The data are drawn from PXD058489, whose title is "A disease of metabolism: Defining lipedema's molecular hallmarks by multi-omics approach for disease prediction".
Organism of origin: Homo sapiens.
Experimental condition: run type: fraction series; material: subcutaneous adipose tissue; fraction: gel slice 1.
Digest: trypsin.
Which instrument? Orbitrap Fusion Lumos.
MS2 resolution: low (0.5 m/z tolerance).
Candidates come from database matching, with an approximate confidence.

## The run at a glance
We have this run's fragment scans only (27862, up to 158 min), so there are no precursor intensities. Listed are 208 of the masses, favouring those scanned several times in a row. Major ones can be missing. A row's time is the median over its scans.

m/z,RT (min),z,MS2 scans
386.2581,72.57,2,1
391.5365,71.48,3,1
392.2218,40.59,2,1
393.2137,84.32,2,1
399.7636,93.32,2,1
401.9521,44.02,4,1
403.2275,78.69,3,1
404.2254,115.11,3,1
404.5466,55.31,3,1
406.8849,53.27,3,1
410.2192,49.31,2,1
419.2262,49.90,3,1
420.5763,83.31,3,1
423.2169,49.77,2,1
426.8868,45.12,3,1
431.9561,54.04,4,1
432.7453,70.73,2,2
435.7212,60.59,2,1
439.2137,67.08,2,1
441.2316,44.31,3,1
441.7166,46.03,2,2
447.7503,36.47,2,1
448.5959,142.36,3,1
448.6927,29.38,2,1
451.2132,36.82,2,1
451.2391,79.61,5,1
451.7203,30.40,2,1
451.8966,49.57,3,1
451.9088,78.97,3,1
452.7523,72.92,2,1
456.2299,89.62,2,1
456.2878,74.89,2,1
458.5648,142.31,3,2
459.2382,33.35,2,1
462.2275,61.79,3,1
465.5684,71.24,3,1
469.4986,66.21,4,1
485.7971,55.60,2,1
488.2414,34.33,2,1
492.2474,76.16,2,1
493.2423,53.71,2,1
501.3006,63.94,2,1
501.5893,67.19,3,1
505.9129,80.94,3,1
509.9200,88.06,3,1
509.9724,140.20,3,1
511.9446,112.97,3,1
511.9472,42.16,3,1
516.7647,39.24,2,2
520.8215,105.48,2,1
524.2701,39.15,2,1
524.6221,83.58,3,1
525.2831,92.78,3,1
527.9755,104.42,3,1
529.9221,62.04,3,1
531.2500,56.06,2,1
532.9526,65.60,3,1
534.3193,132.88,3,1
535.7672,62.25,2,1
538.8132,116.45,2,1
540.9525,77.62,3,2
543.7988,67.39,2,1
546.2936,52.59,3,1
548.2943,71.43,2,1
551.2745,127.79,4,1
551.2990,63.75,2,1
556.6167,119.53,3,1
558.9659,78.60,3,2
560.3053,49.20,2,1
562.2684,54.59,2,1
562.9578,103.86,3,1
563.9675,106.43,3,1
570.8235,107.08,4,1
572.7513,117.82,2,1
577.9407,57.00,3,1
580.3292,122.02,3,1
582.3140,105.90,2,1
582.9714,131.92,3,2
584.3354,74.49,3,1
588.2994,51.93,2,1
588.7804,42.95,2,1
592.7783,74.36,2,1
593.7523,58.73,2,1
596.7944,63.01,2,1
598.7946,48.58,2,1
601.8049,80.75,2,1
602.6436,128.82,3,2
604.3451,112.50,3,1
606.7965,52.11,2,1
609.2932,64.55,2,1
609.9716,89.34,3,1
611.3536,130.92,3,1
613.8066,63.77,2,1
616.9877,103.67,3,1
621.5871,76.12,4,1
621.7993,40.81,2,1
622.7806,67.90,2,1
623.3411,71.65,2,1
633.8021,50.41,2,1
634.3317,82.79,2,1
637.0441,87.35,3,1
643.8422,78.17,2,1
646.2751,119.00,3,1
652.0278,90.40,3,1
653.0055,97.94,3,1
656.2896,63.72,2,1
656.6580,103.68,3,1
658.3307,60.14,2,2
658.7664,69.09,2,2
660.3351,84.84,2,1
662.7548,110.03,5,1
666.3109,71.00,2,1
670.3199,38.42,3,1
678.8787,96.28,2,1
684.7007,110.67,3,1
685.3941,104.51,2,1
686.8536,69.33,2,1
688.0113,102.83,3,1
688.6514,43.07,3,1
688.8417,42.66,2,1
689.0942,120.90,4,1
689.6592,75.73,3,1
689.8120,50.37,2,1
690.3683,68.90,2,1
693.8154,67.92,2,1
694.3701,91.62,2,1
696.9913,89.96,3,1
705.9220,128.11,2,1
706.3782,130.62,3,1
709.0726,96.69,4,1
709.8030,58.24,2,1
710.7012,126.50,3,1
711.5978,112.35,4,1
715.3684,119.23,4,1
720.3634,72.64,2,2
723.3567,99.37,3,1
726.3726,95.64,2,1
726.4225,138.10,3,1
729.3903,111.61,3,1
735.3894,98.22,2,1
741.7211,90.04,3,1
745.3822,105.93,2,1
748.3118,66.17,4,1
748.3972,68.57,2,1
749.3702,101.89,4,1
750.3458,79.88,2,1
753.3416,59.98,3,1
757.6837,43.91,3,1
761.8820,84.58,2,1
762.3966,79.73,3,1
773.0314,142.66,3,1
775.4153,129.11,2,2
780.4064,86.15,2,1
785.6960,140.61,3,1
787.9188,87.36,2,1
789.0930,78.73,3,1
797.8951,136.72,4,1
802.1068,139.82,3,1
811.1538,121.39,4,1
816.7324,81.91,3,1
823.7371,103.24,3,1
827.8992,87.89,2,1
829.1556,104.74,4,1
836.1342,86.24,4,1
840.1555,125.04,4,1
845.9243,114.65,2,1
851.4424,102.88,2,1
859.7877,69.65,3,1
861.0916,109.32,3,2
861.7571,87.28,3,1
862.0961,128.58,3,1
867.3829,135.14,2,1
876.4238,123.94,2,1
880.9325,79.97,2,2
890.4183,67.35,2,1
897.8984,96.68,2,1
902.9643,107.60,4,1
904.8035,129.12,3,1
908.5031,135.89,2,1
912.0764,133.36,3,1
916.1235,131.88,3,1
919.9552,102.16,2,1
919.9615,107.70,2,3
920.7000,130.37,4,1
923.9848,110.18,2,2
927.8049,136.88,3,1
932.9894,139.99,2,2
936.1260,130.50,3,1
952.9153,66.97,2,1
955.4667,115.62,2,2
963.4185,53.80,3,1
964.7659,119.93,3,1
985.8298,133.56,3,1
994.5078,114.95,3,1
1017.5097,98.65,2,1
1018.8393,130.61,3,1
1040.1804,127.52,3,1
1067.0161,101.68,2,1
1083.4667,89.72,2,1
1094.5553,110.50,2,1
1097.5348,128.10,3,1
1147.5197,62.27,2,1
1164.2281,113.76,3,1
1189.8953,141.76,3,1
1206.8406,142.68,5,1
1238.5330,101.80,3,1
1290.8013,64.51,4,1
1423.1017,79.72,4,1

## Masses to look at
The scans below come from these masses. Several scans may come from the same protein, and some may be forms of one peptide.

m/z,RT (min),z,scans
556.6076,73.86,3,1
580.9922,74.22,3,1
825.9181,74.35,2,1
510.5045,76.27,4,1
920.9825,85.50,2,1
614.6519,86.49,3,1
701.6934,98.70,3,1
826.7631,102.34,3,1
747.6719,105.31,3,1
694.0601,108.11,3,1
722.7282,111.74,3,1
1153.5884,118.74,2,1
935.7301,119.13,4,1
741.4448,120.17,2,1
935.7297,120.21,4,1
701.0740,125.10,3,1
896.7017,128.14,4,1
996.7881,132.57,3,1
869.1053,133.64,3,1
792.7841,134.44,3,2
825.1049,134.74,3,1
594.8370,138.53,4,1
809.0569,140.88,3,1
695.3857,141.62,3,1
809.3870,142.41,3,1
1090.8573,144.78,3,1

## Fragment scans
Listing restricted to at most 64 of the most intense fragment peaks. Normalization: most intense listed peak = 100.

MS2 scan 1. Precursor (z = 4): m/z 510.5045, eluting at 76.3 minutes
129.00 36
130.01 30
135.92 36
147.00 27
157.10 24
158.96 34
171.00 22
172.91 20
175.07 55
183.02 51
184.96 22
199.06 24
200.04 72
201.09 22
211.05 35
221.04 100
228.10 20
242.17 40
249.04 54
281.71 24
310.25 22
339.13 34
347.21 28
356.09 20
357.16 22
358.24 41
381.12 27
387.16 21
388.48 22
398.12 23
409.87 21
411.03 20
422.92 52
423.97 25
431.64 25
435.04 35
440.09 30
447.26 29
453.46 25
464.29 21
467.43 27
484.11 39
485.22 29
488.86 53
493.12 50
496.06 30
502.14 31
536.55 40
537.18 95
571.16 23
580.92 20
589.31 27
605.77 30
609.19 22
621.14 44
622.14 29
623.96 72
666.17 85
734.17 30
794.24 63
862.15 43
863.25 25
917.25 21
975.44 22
Marked peaks:
y1-H2O 157.10
y1 175.07
a2 221.04
b2 249.04
y3 347.21
y9+++ 358.24
y7++ or b9-H2O++ 431.64
y4 484.11
b5-H2O 502.14
y9++ 537.18
y10-H2O++ 571.16
b12++ 589.31
y5 621.14
y11++ 623.96
y6 734.17
y8 975.44
Peptide candidates:
* TFVN[Deamidated]GSSVSSPIQLHHGDR (80%)
* TFVNGSSVSSPIQ[Deamidated]LHHGDR (15%)
Positional isomers that this scan does not fully resolve.

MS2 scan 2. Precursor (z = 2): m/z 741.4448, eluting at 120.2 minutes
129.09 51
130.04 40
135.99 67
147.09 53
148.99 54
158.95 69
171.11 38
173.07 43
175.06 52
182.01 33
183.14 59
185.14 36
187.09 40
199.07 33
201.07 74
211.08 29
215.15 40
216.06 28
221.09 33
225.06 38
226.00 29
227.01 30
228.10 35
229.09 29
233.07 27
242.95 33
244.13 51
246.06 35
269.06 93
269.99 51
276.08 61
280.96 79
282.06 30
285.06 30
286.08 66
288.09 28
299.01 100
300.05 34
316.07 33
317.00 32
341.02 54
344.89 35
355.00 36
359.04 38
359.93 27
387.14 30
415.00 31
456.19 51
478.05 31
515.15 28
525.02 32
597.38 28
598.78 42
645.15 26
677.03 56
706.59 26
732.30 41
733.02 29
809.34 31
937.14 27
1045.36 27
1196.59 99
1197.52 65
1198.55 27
Marked peaks:
y1 175.06
b2-NH3 269.06
b2 286.08
a3 355.00
y11++ 598.78
y12++ 677.03
parent-H2O++ 732.30
b7 809.34
y11 1196.59
y11 isotope 1197.52
Peptide candidates:
* ERPLSLLQLLGSR (90%)

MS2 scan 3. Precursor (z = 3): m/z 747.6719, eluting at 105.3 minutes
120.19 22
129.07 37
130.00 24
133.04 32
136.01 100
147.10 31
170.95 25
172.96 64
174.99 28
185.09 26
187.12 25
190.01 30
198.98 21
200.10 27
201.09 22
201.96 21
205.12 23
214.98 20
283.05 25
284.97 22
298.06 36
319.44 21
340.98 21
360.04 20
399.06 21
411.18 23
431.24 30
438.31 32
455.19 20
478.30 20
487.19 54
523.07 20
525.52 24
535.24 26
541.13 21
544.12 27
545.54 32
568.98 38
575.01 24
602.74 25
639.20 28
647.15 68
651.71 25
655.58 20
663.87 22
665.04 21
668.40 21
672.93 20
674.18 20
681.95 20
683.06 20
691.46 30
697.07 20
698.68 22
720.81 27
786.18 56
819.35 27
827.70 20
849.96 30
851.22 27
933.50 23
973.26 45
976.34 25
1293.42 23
Marked peaks:
immonium F 120.19
y1 133.04
immonium Y 136.01
y2 190.01
b3-H2O 283.05
b4 438.31
b9++ 487.19
b10++ 568.98
b12++ 647.15
b13++ 720.81
b15++ 827.70
b9 973.26
Peptide candidates:
* GRSHLSGYDYVGFTNSYFGN (90%)

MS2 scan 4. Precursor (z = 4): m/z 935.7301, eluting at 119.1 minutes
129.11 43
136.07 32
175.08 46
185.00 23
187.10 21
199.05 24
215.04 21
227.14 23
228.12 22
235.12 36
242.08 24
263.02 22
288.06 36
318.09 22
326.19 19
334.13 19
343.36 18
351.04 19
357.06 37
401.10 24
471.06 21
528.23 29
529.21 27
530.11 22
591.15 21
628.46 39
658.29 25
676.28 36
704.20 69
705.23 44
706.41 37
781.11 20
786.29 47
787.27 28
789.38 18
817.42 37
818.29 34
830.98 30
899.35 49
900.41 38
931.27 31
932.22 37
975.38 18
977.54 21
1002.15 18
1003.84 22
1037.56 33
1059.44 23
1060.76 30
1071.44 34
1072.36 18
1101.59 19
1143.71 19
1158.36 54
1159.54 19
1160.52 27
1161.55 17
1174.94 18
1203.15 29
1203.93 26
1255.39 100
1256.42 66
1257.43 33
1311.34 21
Marked peaks:
a1 129.11
immonium Y 136.07
y1 175.08
y2 288.06
y3 401.10
b5 591.15
y11++ 628.46
y5 658.29
b6 704.20
y6 786.29
y6 isotope 787.27
a7 789.38
b7 817.42
y7 899.35
parent-H2O++++ 931.27
b8 932.22
a9 or y27+++ 975.38
y9 1071.44
y9 isotope 1072.36
y10 1158.36
y10 isotope 1159.54
b22-H2O++ 1160.52
y11 1255.39
y11 isotope 1256.42
Peptide candidates:
* RVYATILN[Deamidated]AGTNTDGFKEQGVTFPSGDIQEQLIR (50%)
* RVYATILNAGTN[Deamidated]TDGFKEQGVTFPSGDIQEQLIR (20%)
* RVYATILNAGTNTDGFKEQ[Deamidated]GVTFPSGDIQEQLIR (5%)
* RVYATILNAGTNTDGFKEQGVTFPSGDIQ[Deamidated]EQLIR (5%)
Positional isomers that this scan does not fully resolve.

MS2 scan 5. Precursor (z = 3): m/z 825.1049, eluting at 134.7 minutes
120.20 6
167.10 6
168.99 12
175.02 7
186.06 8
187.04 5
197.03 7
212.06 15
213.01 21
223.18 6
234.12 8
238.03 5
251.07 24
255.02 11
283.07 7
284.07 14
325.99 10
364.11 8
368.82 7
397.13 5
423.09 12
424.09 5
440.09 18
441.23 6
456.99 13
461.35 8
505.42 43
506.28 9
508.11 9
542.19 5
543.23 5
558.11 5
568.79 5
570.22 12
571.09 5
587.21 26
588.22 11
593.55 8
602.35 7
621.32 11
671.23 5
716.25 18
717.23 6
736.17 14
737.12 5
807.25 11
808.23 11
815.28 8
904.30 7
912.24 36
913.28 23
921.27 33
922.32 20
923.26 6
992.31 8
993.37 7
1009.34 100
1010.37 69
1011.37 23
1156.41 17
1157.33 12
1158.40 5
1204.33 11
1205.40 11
Marked peaks:
y1 175.02
b2 251.07
y2-NH3 or b5++ 255.02
y3-NH3 325.99
b3 364.11
y4-NH3 or a4 423.09
y4 440.09
y4 isotope 441.23
y9++ 505.42
b5 508.11
y5 587.21
y5 isotope 588.22
b12++ 602.35
b6 621.32
y12++ 671.23
y6 716.25
y6 isotope 717.23
b7 736.17
b7 isotope 737.12
b8 807.25
y7 815.28
b9-NH3 904.30
y8 912.24
y8 isotope 913.28
b9 921.27
b9 isotope 922.32
y9-NH3 992.31
y9-NH3 isotope 993.37
y9 1009.34
y9 isotope 1010.37
y10 1156.41
y10 isotope 1157.33
Peptide candidates:
* LHLSGIDANPNALFPPVEFPAPR as its M+1 isotope (80%)
* LHLSGIDANPN[Deamidated]ALFPPVEFPAPR (5%)

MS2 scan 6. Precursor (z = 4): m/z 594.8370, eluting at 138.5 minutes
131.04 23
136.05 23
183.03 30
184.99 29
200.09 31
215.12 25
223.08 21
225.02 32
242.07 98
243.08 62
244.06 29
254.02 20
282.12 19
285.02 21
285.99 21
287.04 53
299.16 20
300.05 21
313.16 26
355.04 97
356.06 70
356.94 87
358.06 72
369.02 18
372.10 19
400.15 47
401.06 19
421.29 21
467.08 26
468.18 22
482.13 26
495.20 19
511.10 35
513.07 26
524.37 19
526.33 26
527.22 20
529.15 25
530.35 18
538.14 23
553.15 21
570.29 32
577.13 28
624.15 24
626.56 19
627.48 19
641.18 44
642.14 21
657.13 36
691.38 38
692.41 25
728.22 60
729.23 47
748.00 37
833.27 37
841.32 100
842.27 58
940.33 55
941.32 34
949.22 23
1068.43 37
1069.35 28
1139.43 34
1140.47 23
Marked peaks:
b2 242.07
b3 355.04
y3 400.15
y7++ 421.29
y4 529.15
y10++ 570.29
b6-NH3 624.15
y11++ 626.56
b6 641.18
b6 isotope 642.14
y5 657.13
y12++ 691.38
y6 728.22
y13++ 748.00
y7 841.32
y7 isotope 842.27
y8 940.33
y8 isotope 941.32
y9 1068.43
y9 isotope 1069.35
y10 1139.43
y10 isotope 1140.47
Peptide candidates:
* LQLN[Deamidated]GNLQLELAQVLAQERPK (65%)
* LQLNGN[Deamidated]LQLELAQVLAQERPK (20%)
Positional isomers that this scan does not fully resolve.

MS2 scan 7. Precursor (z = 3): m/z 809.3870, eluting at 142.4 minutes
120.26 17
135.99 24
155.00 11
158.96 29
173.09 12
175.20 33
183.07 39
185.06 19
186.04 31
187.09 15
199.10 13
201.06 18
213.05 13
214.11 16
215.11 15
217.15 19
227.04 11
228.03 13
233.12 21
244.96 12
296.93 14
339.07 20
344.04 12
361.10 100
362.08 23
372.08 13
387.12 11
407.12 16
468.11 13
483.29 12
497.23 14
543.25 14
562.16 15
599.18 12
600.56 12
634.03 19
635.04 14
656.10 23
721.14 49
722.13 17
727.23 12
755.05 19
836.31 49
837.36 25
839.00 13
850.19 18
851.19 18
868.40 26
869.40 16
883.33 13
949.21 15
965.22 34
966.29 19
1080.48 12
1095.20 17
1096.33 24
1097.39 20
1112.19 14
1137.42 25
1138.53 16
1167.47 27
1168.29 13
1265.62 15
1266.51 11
Marked peaks:
immonium W 158.96
y1 175.20
a2 186.04
b2 214.11
b3-H2O 296.93
y2-NH3 344.04
y2 361.10
y2 isotope 362.08
y8++ 483.29
b5 599.18
y5 634.03
b6 656.10
y6 721.14
y6 isotope 722.13
a7 727.23
b7 755.05
y14++ 836.31
y7 850.19
b8-NH3 851.19
b8 868.40
b8 isotope 869.40
y8 965.22
y8 isotope 966.29
y9-NH3 1095.20
b10 1096.33
b10 isotope 1097.39
y9 1112.19
b11 1167.47
b11 isotope 1168.29
Peptide candidates:
* NVTFHGVLLDAFFN[Deamidated]ESSADWR (90%)

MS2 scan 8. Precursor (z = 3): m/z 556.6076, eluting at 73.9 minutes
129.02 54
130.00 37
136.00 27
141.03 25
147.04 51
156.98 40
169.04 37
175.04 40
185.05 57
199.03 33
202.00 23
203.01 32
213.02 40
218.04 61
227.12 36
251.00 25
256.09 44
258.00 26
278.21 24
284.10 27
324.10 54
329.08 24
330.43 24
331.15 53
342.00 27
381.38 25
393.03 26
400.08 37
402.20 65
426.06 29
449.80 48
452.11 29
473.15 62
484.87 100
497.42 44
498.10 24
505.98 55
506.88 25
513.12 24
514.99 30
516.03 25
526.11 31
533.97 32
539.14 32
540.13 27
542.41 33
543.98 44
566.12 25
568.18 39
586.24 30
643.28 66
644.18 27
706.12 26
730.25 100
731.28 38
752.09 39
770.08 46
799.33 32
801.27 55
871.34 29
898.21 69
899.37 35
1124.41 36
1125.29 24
Marked peaks:
y1 147.04
a2 175.04
b2 203.01
y2 218.04
y3 331.15
y4 402.20
y10++ 449.80
y5 473.15
b10++ 513.12
b5 543.98
y6-H2O 568.18
y6 586.24
y7 643.28
y7 isotope 644.18
y8 730.25
y8 isotope 731.28
b7 770.08
y9 801.27
y10 898.21
y10 isotope 899.37
y12 1124.41
y12 isotope 1125.29
Peptide candidates:
* SN[Deamidated]M[Oxidation]GHPEPASGLAALAK (90%)

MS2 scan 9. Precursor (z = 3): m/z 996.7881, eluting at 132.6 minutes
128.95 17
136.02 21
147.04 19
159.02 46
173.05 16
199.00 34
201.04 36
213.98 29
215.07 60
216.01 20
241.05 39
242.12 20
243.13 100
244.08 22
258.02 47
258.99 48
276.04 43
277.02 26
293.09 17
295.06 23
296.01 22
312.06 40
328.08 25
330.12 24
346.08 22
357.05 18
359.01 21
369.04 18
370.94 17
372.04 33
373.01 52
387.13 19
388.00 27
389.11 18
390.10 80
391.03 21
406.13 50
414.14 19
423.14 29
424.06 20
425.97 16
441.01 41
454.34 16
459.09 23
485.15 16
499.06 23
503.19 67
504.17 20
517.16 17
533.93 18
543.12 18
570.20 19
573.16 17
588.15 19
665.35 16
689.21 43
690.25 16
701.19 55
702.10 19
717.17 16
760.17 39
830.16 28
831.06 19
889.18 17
Marked peaks:
y1-H2O 128.95
immonium Y 136.02
y1 147.04
immonium W 159.02
a2 215.07
b2 243.13
y2 276.04
b3 372.04
y3 390.10
y3 isotope 391.03
b4 459.09
y4-H2O 485.15
y4 503.19
y4 isotope 504.17
y5 689.21
y5 isotope 690.25
b6 701.19
b6 isotope 702.10
y6 760.17
y7 889.18
Peptide candidates:
* LEESLEYLQFM[Oxidation]QNAEEEEAWINEK (90%)

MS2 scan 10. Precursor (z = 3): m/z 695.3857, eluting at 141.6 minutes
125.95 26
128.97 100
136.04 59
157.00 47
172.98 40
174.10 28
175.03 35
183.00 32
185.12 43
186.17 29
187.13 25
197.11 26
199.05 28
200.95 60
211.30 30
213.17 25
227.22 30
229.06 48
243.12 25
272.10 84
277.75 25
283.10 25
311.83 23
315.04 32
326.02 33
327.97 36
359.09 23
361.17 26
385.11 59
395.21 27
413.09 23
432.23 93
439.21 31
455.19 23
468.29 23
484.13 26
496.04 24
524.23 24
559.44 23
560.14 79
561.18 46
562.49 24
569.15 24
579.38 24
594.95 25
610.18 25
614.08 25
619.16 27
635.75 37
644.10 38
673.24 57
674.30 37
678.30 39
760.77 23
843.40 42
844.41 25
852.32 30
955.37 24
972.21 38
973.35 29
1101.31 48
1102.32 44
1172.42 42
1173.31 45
Marked peaks:
a2 128.97
b2 157.00
y1 175.03
b3 272.10
y3 361.17
b4 385.11
y4 432.23
b5 484.13
y5 560.14
y11++ 644.10
y6 673.24
y10 1173.31
Peptide candidates:
* GVDLVLNSLAEEK[Carbamyl]LQASVR (90%)

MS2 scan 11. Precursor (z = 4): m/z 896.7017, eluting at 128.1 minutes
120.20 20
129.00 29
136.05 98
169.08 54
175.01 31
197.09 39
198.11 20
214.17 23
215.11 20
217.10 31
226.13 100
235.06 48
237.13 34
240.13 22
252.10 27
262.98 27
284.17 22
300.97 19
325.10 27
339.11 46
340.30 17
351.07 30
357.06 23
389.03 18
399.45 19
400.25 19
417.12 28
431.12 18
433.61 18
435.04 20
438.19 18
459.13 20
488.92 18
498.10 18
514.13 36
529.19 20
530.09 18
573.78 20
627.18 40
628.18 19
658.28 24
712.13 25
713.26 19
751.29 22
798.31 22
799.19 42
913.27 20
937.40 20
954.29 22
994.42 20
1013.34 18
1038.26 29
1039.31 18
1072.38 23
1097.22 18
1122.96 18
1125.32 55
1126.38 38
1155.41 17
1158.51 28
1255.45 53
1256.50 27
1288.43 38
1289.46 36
Marked peaks:
immonium F 120.20
immonium Y 136.05
y1 175.01
a2 235.06
b2 262.98
b4-H2O 417.12
b4 435.04
y4 529.19
y5 658.28
y25+++ 913.27
y20++ 1125.32
y10 1158.51
y11 1255.45
y11 isotope 1256.50
Peptide candidates:
* VYATILN[Deamidated]AGTNTDGFKEQGVTFPSGDIQEQLIR (35%)
* VYATILNAGTN[Deamidated]TDGFKEQGVTFPSGDIQEQLIR (35%)
* VYATILNAGTNTDGFKEQ[Deamidated]GVTFPSGDIQEQLIR (15%)
Positional isomers that this scan does not fully resolve.

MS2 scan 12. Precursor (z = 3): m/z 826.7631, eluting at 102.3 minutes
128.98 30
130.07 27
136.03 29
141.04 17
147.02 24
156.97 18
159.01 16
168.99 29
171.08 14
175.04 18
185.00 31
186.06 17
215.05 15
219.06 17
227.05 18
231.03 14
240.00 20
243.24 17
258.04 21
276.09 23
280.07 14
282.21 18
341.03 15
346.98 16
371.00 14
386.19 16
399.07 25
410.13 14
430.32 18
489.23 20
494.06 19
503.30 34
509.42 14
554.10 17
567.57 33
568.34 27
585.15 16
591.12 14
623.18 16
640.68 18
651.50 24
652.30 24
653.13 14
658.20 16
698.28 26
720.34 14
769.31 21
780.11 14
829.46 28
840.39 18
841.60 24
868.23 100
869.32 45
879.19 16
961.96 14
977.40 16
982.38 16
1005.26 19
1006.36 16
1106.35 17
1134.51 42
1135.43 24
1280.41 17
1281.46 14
Marked peaks:
a1 or y1-H2O 128.98
y1 147.02
y2-H2O 258.04
y2 276.09
y3 346.98
b3 or b7++ 399.07
y4 494.06
b9++ 503.30
b10++ 567.57
b5 585.15
y5-H2O 591.12
b12++ 652.30
b6 698.28
b15++ 829.46
a8 840.39
y15++ 841.60
b8 868.23
b8 isotope 869.32
b16++ 879.19
b10 1134.51
b10 isotope 1135.43
Peptide candidates:
* RLEGELVAHEPAIQNVLDM[Oxidation]AEK (99%)

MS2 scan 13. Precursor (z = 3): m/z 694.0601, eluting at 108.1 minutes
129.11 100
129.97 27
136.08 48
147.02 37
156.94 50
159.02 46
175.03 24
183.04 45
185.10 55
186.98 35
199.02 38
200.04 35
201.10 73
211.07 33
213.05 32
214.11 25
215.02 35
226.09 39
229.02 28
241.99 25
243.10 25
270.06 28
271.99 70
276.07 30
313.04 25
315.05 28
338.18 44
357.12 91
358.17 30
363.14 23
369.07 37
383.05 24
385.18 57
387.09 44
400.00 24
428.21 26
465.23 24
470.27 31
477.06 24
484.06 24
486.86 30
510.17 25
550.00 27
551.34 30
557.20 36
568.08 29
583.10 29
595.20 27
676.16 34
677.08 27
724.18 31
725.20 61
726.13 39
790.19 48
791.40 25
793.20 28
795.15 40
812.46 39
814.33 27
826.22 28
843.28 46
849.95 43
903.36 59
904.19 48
Marked peaks: none made
Peptide candidates: not identified

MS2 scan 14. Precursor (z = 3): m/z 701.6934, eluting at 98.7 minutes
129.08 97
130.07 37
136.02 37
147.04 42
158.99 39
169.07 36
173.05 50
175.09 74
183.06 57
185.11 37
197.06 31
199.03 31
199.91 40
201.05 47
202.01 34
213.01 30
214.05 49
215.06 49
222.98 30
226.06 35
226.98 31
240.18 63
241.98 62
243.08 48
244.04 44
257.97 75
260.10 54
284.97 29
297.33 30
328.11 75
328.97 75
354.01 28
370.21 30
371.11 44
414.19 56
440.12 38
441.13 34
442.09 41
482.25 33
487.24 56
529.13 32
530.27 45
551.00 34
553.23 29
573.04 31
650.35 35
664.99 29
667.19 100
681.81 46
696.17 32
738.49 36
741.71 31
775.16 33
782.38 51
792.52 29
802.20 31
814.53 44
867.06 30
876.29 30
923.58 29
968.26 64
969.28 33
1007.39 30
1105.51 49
Marked peaks:
immonium W 158.99
y1 175.09
b2 257.97
b3-NH3 354.01
b3 371.11
y4 530.27
y8++ 553.23
y5 667.19
y10++ 681.81
y11++ 738.49
y6 782.38
y13++ 867.06
y14++ 923.58
y8 1105.51
Peptide candidates:
* EQLEQLKEHWDHLLER (99%)

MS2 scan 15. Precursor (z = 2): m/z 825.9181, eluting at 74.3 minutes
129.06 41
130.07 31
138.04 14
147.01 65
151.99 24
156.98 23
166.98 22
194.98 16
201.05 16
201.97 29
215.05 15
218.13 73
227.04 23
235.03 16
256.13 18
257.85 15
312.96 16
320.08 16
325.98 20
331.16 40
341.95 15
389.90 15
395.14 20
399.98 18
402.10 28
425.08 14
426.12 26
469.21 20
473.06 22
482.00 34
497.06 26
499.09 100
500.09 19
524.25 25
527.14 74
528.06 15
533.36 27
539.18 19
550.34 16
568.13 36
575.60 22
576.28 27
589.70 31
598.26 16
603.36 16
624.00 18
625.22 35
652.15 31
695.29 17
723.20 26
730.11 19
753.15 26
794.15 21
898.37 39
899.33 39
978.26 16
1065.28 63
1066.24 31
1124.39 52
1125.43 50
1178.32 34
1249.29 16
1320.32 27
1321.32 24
Against scan 8, the neutral mass is about 16.98 Da lighter. Shared peaks include scan 8's y1, y2, y3, y4, y5, y8, y10 and y12. Shifted by that mass: scan 8's b5 to 527.14, b7 to 753.15.
Marked peaks:
y1-H2O 129.06
y1 147.01
y2-NH3 201.05
b2 201.97
y2 218.13
y3 331.16
b4 389.90
y4 402.10
y5 473.06
a5 499.09
b5 527.14
b5 isotope 528.06
y6-H2O 568.13
b12++ 589.70
b6 624.00
y7-H2O or b13++ 625.22
y8 730.11
b7 753.15
y10 898.37
b11 1065.28
b11 isotope 1066.24
y12 1124.39
b12 1178.32
b13 1249.29
b14 1320.32
b14 isotope 1321.32
Peptide candidates:
* SNMGHPEPASGLAALAK (99%)

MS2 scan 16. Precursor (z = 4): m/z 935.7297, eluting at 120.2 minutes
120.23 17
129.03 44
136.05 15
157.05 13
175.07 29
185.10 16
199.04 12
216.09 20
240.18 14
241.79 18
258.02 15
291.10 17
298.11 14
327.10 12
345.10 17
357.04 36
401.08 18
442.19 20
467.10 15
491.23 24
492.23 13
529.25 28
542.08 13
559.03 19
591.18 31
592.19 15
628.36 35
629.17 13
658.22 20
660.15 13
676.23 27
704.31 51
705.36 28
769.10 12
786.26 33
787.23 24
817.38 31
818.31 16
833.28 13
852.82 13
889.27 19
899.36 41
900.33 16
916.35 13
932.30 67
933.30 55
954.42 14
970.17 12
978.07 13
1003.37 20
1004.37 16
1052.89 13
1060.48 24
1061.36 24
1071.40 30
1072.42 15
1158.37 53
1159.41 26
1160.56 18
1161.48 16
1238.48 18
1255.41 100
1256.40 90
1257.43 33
Marked peaks:
a1 129.03
immonium Y 136.05
y1-H2O 157.05
y1 175.07
y3 or b3-H2O 401.08
b8++ 467.10
y4 529.25
b5 591.18
b5 isotope 592.19
y11++ 628.36
y5 658.22
a6 or y18-H2O+++ 676.23
b6 704.31
b6 isotope 705.36
y6 786.26
b7 817.38
b7 isotope 818.31
y7 899.36
y7 isotope 900.33
b8 932.30
b9 1003.37
b9 isotope 1004.37
b10 1060.48
y9 1071.40
y9 isotope 1072.42
y10 1158.37
y10 isotope 1159.41
y11-NH3 1238.48
y11 1255.41
y11 isotope 1256.40
Peptide candidates:
* RVYATILN[Deamidated]AGTNTDGFKEQGVTFPSGDIQEQLIR (75%)

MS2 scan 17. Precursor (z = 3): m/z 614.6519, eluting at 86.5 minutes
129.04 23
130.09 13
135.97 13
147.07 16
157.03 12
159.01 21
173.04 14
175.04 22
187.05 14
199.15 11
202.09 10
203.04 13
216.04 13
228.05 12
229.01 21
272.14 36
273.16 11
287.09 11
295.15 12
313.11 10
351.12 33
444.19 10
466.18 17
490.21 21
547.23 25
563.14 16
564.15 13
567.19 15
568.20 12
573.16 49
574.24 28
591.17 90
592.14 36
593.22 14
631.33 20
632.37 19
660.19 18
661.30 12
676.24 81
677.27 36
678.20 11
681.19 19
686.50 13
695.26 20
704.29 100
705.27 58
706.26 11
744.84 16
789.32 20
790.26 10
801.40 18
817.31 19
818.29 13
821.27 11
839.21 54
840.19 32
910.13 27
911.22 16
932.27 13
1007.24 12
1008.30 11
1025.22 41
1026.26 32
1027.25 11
Marked peaks:
immonium Y 135.97
y1 147.07
a2 228.05
y3 351.12
y4 466.18
b4 490.21
y5 567.19
b5-H2O 573.16
b5 591.17
b5 isotope 592.14
y6 681.19
b6 704.29
b6 isotope 705.27
b7 817.31
b7 isotope 818.29
y8-H2O 821.27
y8 839.21
y8 isotope 840.19
y10 1025.22
y10 isotope 1026.26
Peptide candidates:
* RVYATILN[Deamidated]AGTNTDGFK (95%)

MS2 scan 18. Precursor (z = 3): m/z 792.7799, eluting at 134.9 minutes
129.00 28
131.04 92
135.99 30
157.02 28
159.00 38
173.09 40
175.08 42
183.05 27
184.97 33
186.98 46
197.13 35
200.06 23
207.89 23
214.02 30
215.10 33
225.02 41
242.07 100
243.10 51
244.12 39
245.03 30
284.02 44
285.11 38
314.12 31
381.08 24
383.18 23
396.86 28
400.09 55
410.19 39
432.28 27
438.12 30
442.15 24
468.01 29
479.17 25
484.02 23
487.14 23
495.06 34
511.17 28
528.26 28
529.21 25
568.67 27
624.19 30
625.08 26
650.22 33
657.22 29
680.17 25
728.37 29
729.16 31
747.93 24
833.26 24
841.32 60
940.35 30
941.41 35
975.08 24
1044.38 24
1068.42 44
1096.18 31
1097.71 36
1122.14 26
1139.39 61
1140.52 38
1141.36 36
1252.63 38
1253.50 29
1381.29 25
Marked peaks:
y1-H2O 129.00
a2 214.02
b2 242.07
y3-NH3 383.18
y3 400.09
y4-H2O 511.17
b6-NH3 624.19
y5 657.22
y6 728.37
y13++ 747.93
y7 841.32
y8 940.35
y9 1068.42
y10 1139.39
y10 isotope 1140.52
y11 1252.63
y11 isotope 1253.50
Peptide candidates:
* LQLN[Deamidated]GNLQLELAQVLAQERPK (90%)
* LQLNGN[Deamidated]LQLELAQVLAQERPK (5%)
Positional isomers that this scan does not fully resolve.

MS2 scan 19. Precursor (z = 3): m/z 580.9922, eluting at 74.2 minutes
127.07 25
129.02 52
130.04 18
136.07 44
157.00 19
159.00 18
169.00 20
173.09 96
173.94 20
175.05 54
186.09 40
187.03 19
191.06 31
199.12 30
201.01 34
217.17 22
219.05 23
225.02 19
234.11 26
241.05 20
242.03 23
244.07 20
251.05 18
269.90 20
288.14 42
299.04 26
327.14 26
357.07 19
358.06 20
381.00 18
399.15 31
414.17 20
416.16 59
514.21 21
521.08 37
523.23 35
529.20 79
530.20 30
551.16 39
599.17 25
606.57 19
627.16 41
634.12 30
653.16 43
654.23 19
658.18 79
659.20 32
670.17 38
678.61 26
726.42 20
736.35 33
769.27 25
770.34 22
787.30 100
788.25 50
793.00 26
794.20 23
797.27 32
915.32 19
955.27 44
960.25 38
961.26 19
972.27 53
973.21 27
Marked peaks:
y1-H2O 157.00
y1 175.05
b2-NH3 225.02
b2 242.03
y2 288.14
b3 357.07
b8++ 414.17
y3 416.16
b14+++ 523.23
y4 529.20
y4 isotope 530.20
b5 599.17
y5 658.18
y5 isotope 659.20
b6 670.17
b7 or y6-H2O 769.27
y6 787.30
y6 isotope 788.25
y7 915.32
y8 972.27
y8 isotope 973.21
Peptide candidates:
* LKDK[Carbamyl]AAVGQEEIQLR (75%)
* [Carbamyl]-LKDKAAVGQEEIQLR (10%)
Positional isomers that this scan does not fully resolve.

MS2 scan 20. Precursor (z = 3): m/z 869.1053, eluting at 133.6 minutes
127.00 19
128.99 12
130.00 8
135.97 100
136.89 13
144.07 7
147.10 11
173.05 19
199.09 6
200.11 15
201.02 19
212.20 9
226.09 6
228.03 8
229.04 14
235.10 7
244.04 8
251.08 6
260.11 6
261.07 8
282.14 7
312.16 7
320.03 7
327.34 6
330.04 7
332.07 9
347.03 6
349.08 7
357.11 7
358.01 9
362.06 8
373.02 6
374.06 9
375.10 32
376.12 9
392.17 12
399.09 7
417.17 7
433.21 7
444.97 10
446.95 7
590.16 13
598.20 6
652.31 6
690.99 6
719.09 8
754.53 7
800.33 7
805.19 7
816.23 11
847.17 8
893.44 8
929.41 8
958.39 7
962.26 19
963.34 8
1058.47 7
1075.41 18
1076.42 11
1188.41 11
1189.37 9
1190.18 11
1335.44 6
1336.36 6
Marked peaks:
y1-H2O 128.99
immonium Y 135.97
a1 144.07
y1 147.10
a2 201.02
b2 229.04
y2 260.11
y3-NH3 357.11
y3 374.06
b3-NH3 375.10
b3-NH3 isotope 376.12
b3 392.17
y5 590.16
y6 719.09
y13++ 754.53
y7 847.17
y15++ 893.44
y8 962.26
y8 isotope 963.34
y9 1075.41
y9 isotope 1076.42
y10 1188.41
y10 isotope 1189.37
y11 1335.44
Peptide candidates:
* K[Carbamyl]GYVSLEDYTAFLIDKESENIK (80%)
* [Carbamyl]-KGYVSLEDYTAFLIDKESENIK (5%)
Positional isomers that this scan does not fully resolve.

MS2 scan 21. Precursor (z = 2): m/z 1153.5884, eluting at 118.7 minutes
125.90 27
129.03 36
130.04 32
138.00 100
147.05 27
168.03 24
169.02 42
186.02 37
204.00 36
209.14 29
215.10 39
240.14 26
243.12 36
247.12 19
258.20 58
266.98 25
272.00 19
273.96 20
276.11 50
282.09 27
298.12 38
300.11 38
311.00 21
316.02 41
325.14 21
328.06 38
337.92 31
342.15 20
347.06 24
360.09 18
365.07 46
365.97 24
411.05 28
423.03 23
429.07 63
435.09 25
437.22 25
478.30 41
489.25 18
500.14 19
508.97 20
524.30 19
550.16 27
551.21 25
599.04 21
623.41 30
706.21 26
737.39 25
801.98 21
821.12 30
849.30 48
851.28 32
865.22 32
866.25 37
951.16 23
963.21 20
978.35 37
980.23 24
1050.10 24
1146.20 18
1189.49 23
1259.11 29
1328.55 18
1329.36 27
Relative to scan 12, this peptide measures about 172.11 Da lighter. Shared peaks include that scan's y1, y2 and y3.
Marked peaks:
y1-H2O 129.03
y1 147.05
a2 215.10
b2 243.12
a3 272.00
y2 276.11
b3-H2O 282.09
b3 300.11
y3 347.06
b4-H2O 411.05
b4 429.07
y4 478.30
b5-H2O 524.30
b6-H2O 623.41
y6 706.21
b8 849.30
b9 978.35
y12 1328.55
Peptide candidates:
* LEGELVAHEPAIQNVLDMAEK (99%)

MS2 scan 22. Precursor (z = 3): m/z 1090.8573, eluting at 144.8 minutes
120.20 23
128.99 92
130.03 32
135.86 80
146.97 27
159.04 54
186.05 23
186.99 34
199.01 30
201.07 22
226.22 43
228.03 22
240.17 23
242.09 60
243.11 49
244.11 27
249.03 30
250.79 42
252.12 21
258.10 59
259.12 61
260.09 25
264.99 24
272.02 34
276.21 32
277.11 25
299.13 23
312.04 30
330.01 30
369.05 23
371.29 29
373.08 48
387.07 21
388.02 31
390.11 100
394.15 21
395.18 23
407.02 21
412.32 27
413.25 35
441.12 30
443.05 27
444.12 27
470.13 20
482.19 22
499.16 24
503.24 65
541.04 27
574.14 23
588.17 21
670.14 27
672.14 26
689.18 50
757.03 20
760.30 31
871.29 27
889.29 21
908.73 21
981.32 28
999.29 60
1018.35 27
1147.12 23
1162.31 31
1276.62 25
Compared with scan 9, this peptide measures about 282.21 Da heavier. Shared peaks include scan 9's y1, y2, y3, y4, y5, y6 and y7.
Marked peaks:
immonium F 120.20
y1-H2O 128.99
immonium Y 135.86
y1 146.97
immonium W 159.04
y4++ 252.12
y2 276.21
b3 299.13
y3 390.11
b4-H2O 394.15
b4-NH3 395.18
b4 412.32
y4 503.24
y9++ 574.14
b6 670.14
y5 689.18
y6 760.30
y7-H2O 871.29
y7 889.29
b9-H2O 981.32
b9 999.29
y8 1018.35
b10 1162.31
y10 1276.62
Peptide candidates:
* GLKLEESLEYLQFMQNAEEEEAWINEK (99%)

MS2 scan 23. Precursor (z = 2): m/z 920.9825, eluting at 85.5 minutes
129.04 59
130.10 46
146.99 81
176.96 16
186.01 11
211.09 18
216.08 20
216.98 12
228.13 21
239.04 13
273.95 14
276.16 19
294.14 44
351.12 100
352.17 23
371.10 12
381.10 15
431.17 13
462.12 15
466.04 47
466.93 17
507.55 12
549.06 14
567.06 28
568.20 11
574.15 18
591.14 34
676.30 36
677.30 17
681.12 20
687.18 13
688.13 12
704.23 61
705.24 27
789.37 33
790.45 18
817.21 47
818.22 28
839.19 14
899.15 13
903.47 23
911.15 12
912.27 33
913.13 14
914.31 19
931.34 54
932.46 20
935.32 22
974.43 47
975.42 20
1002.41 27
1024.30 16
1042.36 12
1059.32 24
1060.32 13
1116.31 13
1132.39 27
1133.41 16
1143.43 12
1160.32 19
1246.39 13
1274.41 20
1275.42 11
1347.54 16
Against scan 17, the neutral mass is about 0.98 Da lighter. Recurring here: scan 17's b6, b7, y1, y3, y4, y5, y6 and y8.
Marked peaks:
a1 129.04
y1 146.99
a2 228.13
b2-NH3 239.04
y2 294.14
y3 351.12
y3 isotope 352.17
a4 462.12
y4 466.04
y4 isotope 466.93
y5-H2O 549.06
y5 567.06
y5 isotope 568.20
b5-NH3 574.15
b5 591.14
y13++ 676.30
y6 681.12
b6-NH3 687.18
b6 704.23
b6 isotope 705.24
a7 789.37
b7 817.21
b7 isotope 818.22
y8 839.19
parent-H2O++ 912.27
b8-NH3 914.31
b8 931.34
b8 isotope 932.46
b9 1002.41
y10 1024.30
b10-NH3 1042.36
b10 1059.32
b10 isotope 1060.32
b11-NH3 1143.43
b12 1274.41
b12 isotope 1275.42
a13 1347.54
Peptide candidates:
* RVYATILNAGTNTDGFK (99%)

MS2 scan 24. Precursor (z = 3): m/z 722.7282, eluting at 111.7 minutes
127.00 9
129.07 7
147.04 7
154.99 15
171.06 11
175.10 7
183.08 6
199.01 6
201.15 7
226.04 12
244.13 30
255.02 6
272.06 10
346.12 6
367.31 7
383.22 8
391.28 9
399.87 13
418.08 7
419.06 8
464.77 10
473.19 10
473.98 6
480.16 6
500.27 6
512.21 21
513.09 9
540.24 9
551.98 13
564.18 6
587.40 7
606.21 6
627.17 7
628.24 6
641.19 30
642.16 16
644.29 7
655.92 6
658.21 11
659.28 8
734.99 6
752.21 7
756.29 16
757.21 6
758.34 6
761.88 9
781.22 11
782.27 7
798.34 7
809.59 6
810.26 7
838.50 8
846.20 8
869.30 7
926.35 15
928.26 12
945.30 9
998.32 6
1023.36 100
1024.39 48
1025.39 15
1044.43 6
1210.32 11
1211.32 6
Marked peaks:
y1 175.10
b2-H2O 226.04
b2 244.13
y2-NH3 255.02
y2 272.06
b7++ 399.87
b8++ 473.19
y10++ 512.21
y6 641.19
y6 isotope 642.16
y7 756.29
y7 isotope 757.21
b7-NH3 781.22
b7-NH3 isotope 782.27
b7 798.34
y8 869.30
y9 926.35
b8-NH3 928.26
b8 945.30
y10 1023.36
y10 isotope 1024.39
b9 1044.43
Peptide candidates:
* [Carbamyl]-VTQQGLKM[Oxidation]VVPGLDGAQIPR (80%)
* VTQQGLK[Carbamyl]M[Oxidation]VVPGLDGAQIPR (5%)
Positional isomers that this scan does not fully resolve.

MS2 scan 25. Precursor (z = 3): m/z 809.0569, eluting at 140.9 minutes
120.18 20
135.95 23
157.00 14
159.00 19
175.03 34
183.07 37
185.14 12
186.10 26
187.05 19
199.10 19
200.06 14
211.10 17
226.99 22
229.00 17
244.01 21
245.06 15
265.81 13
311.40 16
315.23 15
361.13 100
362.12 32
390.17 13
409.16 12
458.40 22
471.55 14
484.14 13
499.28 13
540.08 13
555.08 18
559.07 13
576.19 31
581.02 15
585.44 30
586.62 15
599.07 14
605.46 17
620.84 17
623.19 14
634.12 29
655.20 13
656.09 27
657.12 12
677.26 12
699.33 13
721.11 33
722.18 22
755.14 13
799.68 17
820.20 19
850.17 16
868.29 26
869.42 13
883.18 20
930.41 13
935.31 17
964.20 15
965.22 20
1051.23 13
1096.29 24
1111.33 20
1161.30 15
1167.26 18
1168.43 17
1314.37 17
Relative to scan 7, the neutral mass is about 0.99 Da lighter. Shared peaks include scan 7's b7, b8, b10, y1, y2, y5, y6 and y7.
Marked peaks:
y1-H2O 157.00
immonium W 159.00
y1 175.03
a2 186.10
y2 361.13
y2 isotope 362.12
b5 599.07
y5 634.12
b6 656.09
b6 isotope 657.12
y6 721.11
b7 755.14
y7 850.17
b8 868.29
b8 isotope 869.42
y8 964.20
b10 1096.29
y9 1111.33
b12 1314.37
Peptide candidates:
* NVTFHGVLLDAFFNESSADWR (99%)

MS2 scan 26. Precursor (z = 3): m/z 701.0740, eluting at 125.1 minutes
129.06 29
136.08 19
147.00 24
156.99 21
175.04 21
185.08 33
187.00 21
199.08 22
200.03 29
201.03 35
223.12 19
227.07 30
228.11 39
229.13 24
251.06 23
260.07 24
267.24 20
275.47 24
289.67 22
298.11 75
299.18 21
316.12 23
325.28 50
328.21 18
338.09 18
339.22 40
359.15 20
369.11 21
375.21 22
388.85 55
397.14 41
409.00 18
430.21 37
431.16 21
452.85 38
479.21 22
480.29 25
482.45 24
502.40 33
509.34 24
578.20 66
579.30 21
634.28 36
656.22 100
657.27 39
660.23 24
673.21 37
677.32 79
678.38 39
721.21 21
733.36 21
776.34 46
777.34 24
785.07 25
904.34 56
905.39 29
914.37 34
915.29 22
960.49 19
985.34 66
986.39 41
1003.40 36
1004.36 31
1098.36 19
Marked peaks:
y1-H2O 129.06
y1 147.00
a2 223.12
b2 251.06
y2 260.07
b5++ 289.67
b6++ 339.22
y3 359.15
b7++ 388.85
y4 430.21
b8++ 452.85
b4 479.21
b9++ 502.40
b5 578.20
b5 isotope 579.30
y6 656.22
y6 isotope 657.27
b6-NH3 660.23
b6 677.32
b6 isotope 678.38
b7 776.34
b7 isotope 777.34
b8 904.34
b8 isotope 905.39
y8 914.37
y8 isotope 915.29
y9 985.34
y9 isotope 986.39
b9 1003.40
y10 1098.36
Peptide candidates:
* HIGK[Carbamyl]VVVQVLAEEPEAVLK (85%)

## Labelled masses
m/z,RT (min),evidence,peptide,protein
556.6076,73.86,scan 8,SN[Deamidated]M[Oxidation]GHPEPASGLAALAK,FASN
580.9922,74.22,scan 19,LKDK[Carbamyl]AAVGQEEIQLR (site uncertain),SPTA1
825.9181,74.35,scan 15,SNMGHPEPASGLAALAK,FASN
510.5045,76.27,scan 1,TFVN[Deamidated]GSSVSSPIQLHHGDR (site uncertain),KIF13B
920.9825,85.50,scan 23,RVYATILNAGTNTDGFK,FASN
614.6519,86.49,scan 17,RVYATILN[Deamidated]AGTNTDGFK,FASN
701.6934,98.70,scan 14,EQLEQLKEHWDHLLER,SPTA1
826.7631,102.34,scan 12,RLEGELVAHEPAIQNVLDM[Oxidation]AEK,SPTA1
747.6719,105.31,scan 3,GRSHLSGYDYVGFTNSYFGN,SPTA1
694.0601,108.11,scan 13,unlabelled,-
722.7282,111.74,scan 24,[Carbamyl]-VTQQGLKM[Oxidation]VVPGLDGAQIPR (site uncertain),FASN
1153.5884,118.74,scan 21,LEGELVAHEPAIQNVLDMAEK,SPTA1
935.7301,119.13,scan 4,RVYATILN[Deamidated]AGTNTDGFKEQGVTFPSGDIQEQLIR (uncertain),"FASN, if the peptide is right"
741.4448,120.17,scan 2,ERPLSLLQLLGSR,SLC2A4
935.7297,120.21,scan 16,RVYATILN[Deamidated]AGTNTDGFKEQGVTFPSGDIQEQLIR (uncertain),"FASN, if the peptide is right"
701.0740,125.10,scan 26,HIGK[Carbamyl]VVVQVLAEEPEAVLK,FASN
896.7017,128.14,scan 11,VYATILN[Deamidated]AGTNTDGFKEQGVTFPSGDIQEQLIR (site uncertain),FASN
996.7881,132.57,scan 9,LEESLEYLQFM[Oxidation]QNAEEEEAWINEK,SPTA1
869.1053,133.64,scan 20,K[Carbamyl]GYVSLEDYTAFLIDKESENIK (site uncertain),SPTA1
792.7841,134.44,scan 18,LQLN[Deamidated]GNLQLELAQVLAQERPK (site uncertain),FASN
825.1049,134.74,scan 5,LHLSGIDANPNALFPPVEFPAPR as its M+1 isotope (modification uncertain),FASN
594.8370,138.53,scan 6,LQLN[Deamidated]GNLQLELAQVLAQERPK (site uncertain),FASN
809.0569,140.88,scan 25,NVTFHGVLLDAFFNESSADWR,FASN
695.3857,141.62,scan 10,GVDLVLNSLAEEK[Carbamyl]LQASVR,FASN
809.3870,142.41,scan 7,NVTFHGVLLDAFFN[Deamidated]ESSADWR,FASN
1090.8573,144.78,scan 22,GLKLEESLEYLQFMQNAEEEEAWINEK,SPTA1

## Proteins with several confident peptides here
- Scans 3, 9, 12, 14, 19, 20, 21 and 22: 8 peptides of Spectrin alpha chain, erythrocytic 1 (SPTA1, P02549). These scans cover residues 1580-1595, 1757-1793, 1812-1838, 2331-2352 and 2400-2419 of its 2419 residues.
- Scans 5, 6, 7, 8, 10, 11, 15, 17, 18, 23, 24, 25 and 26: 9 peptides of Fatty acid synthase (FASN, P49327). These scans cover residues 241-274, 327-343, 803-825, 1152-1171, 1188-1208, 1740-1758, 1788-1808 and 1848-1866 of its 2511 residues. Scans 4 and 16 may belong here too.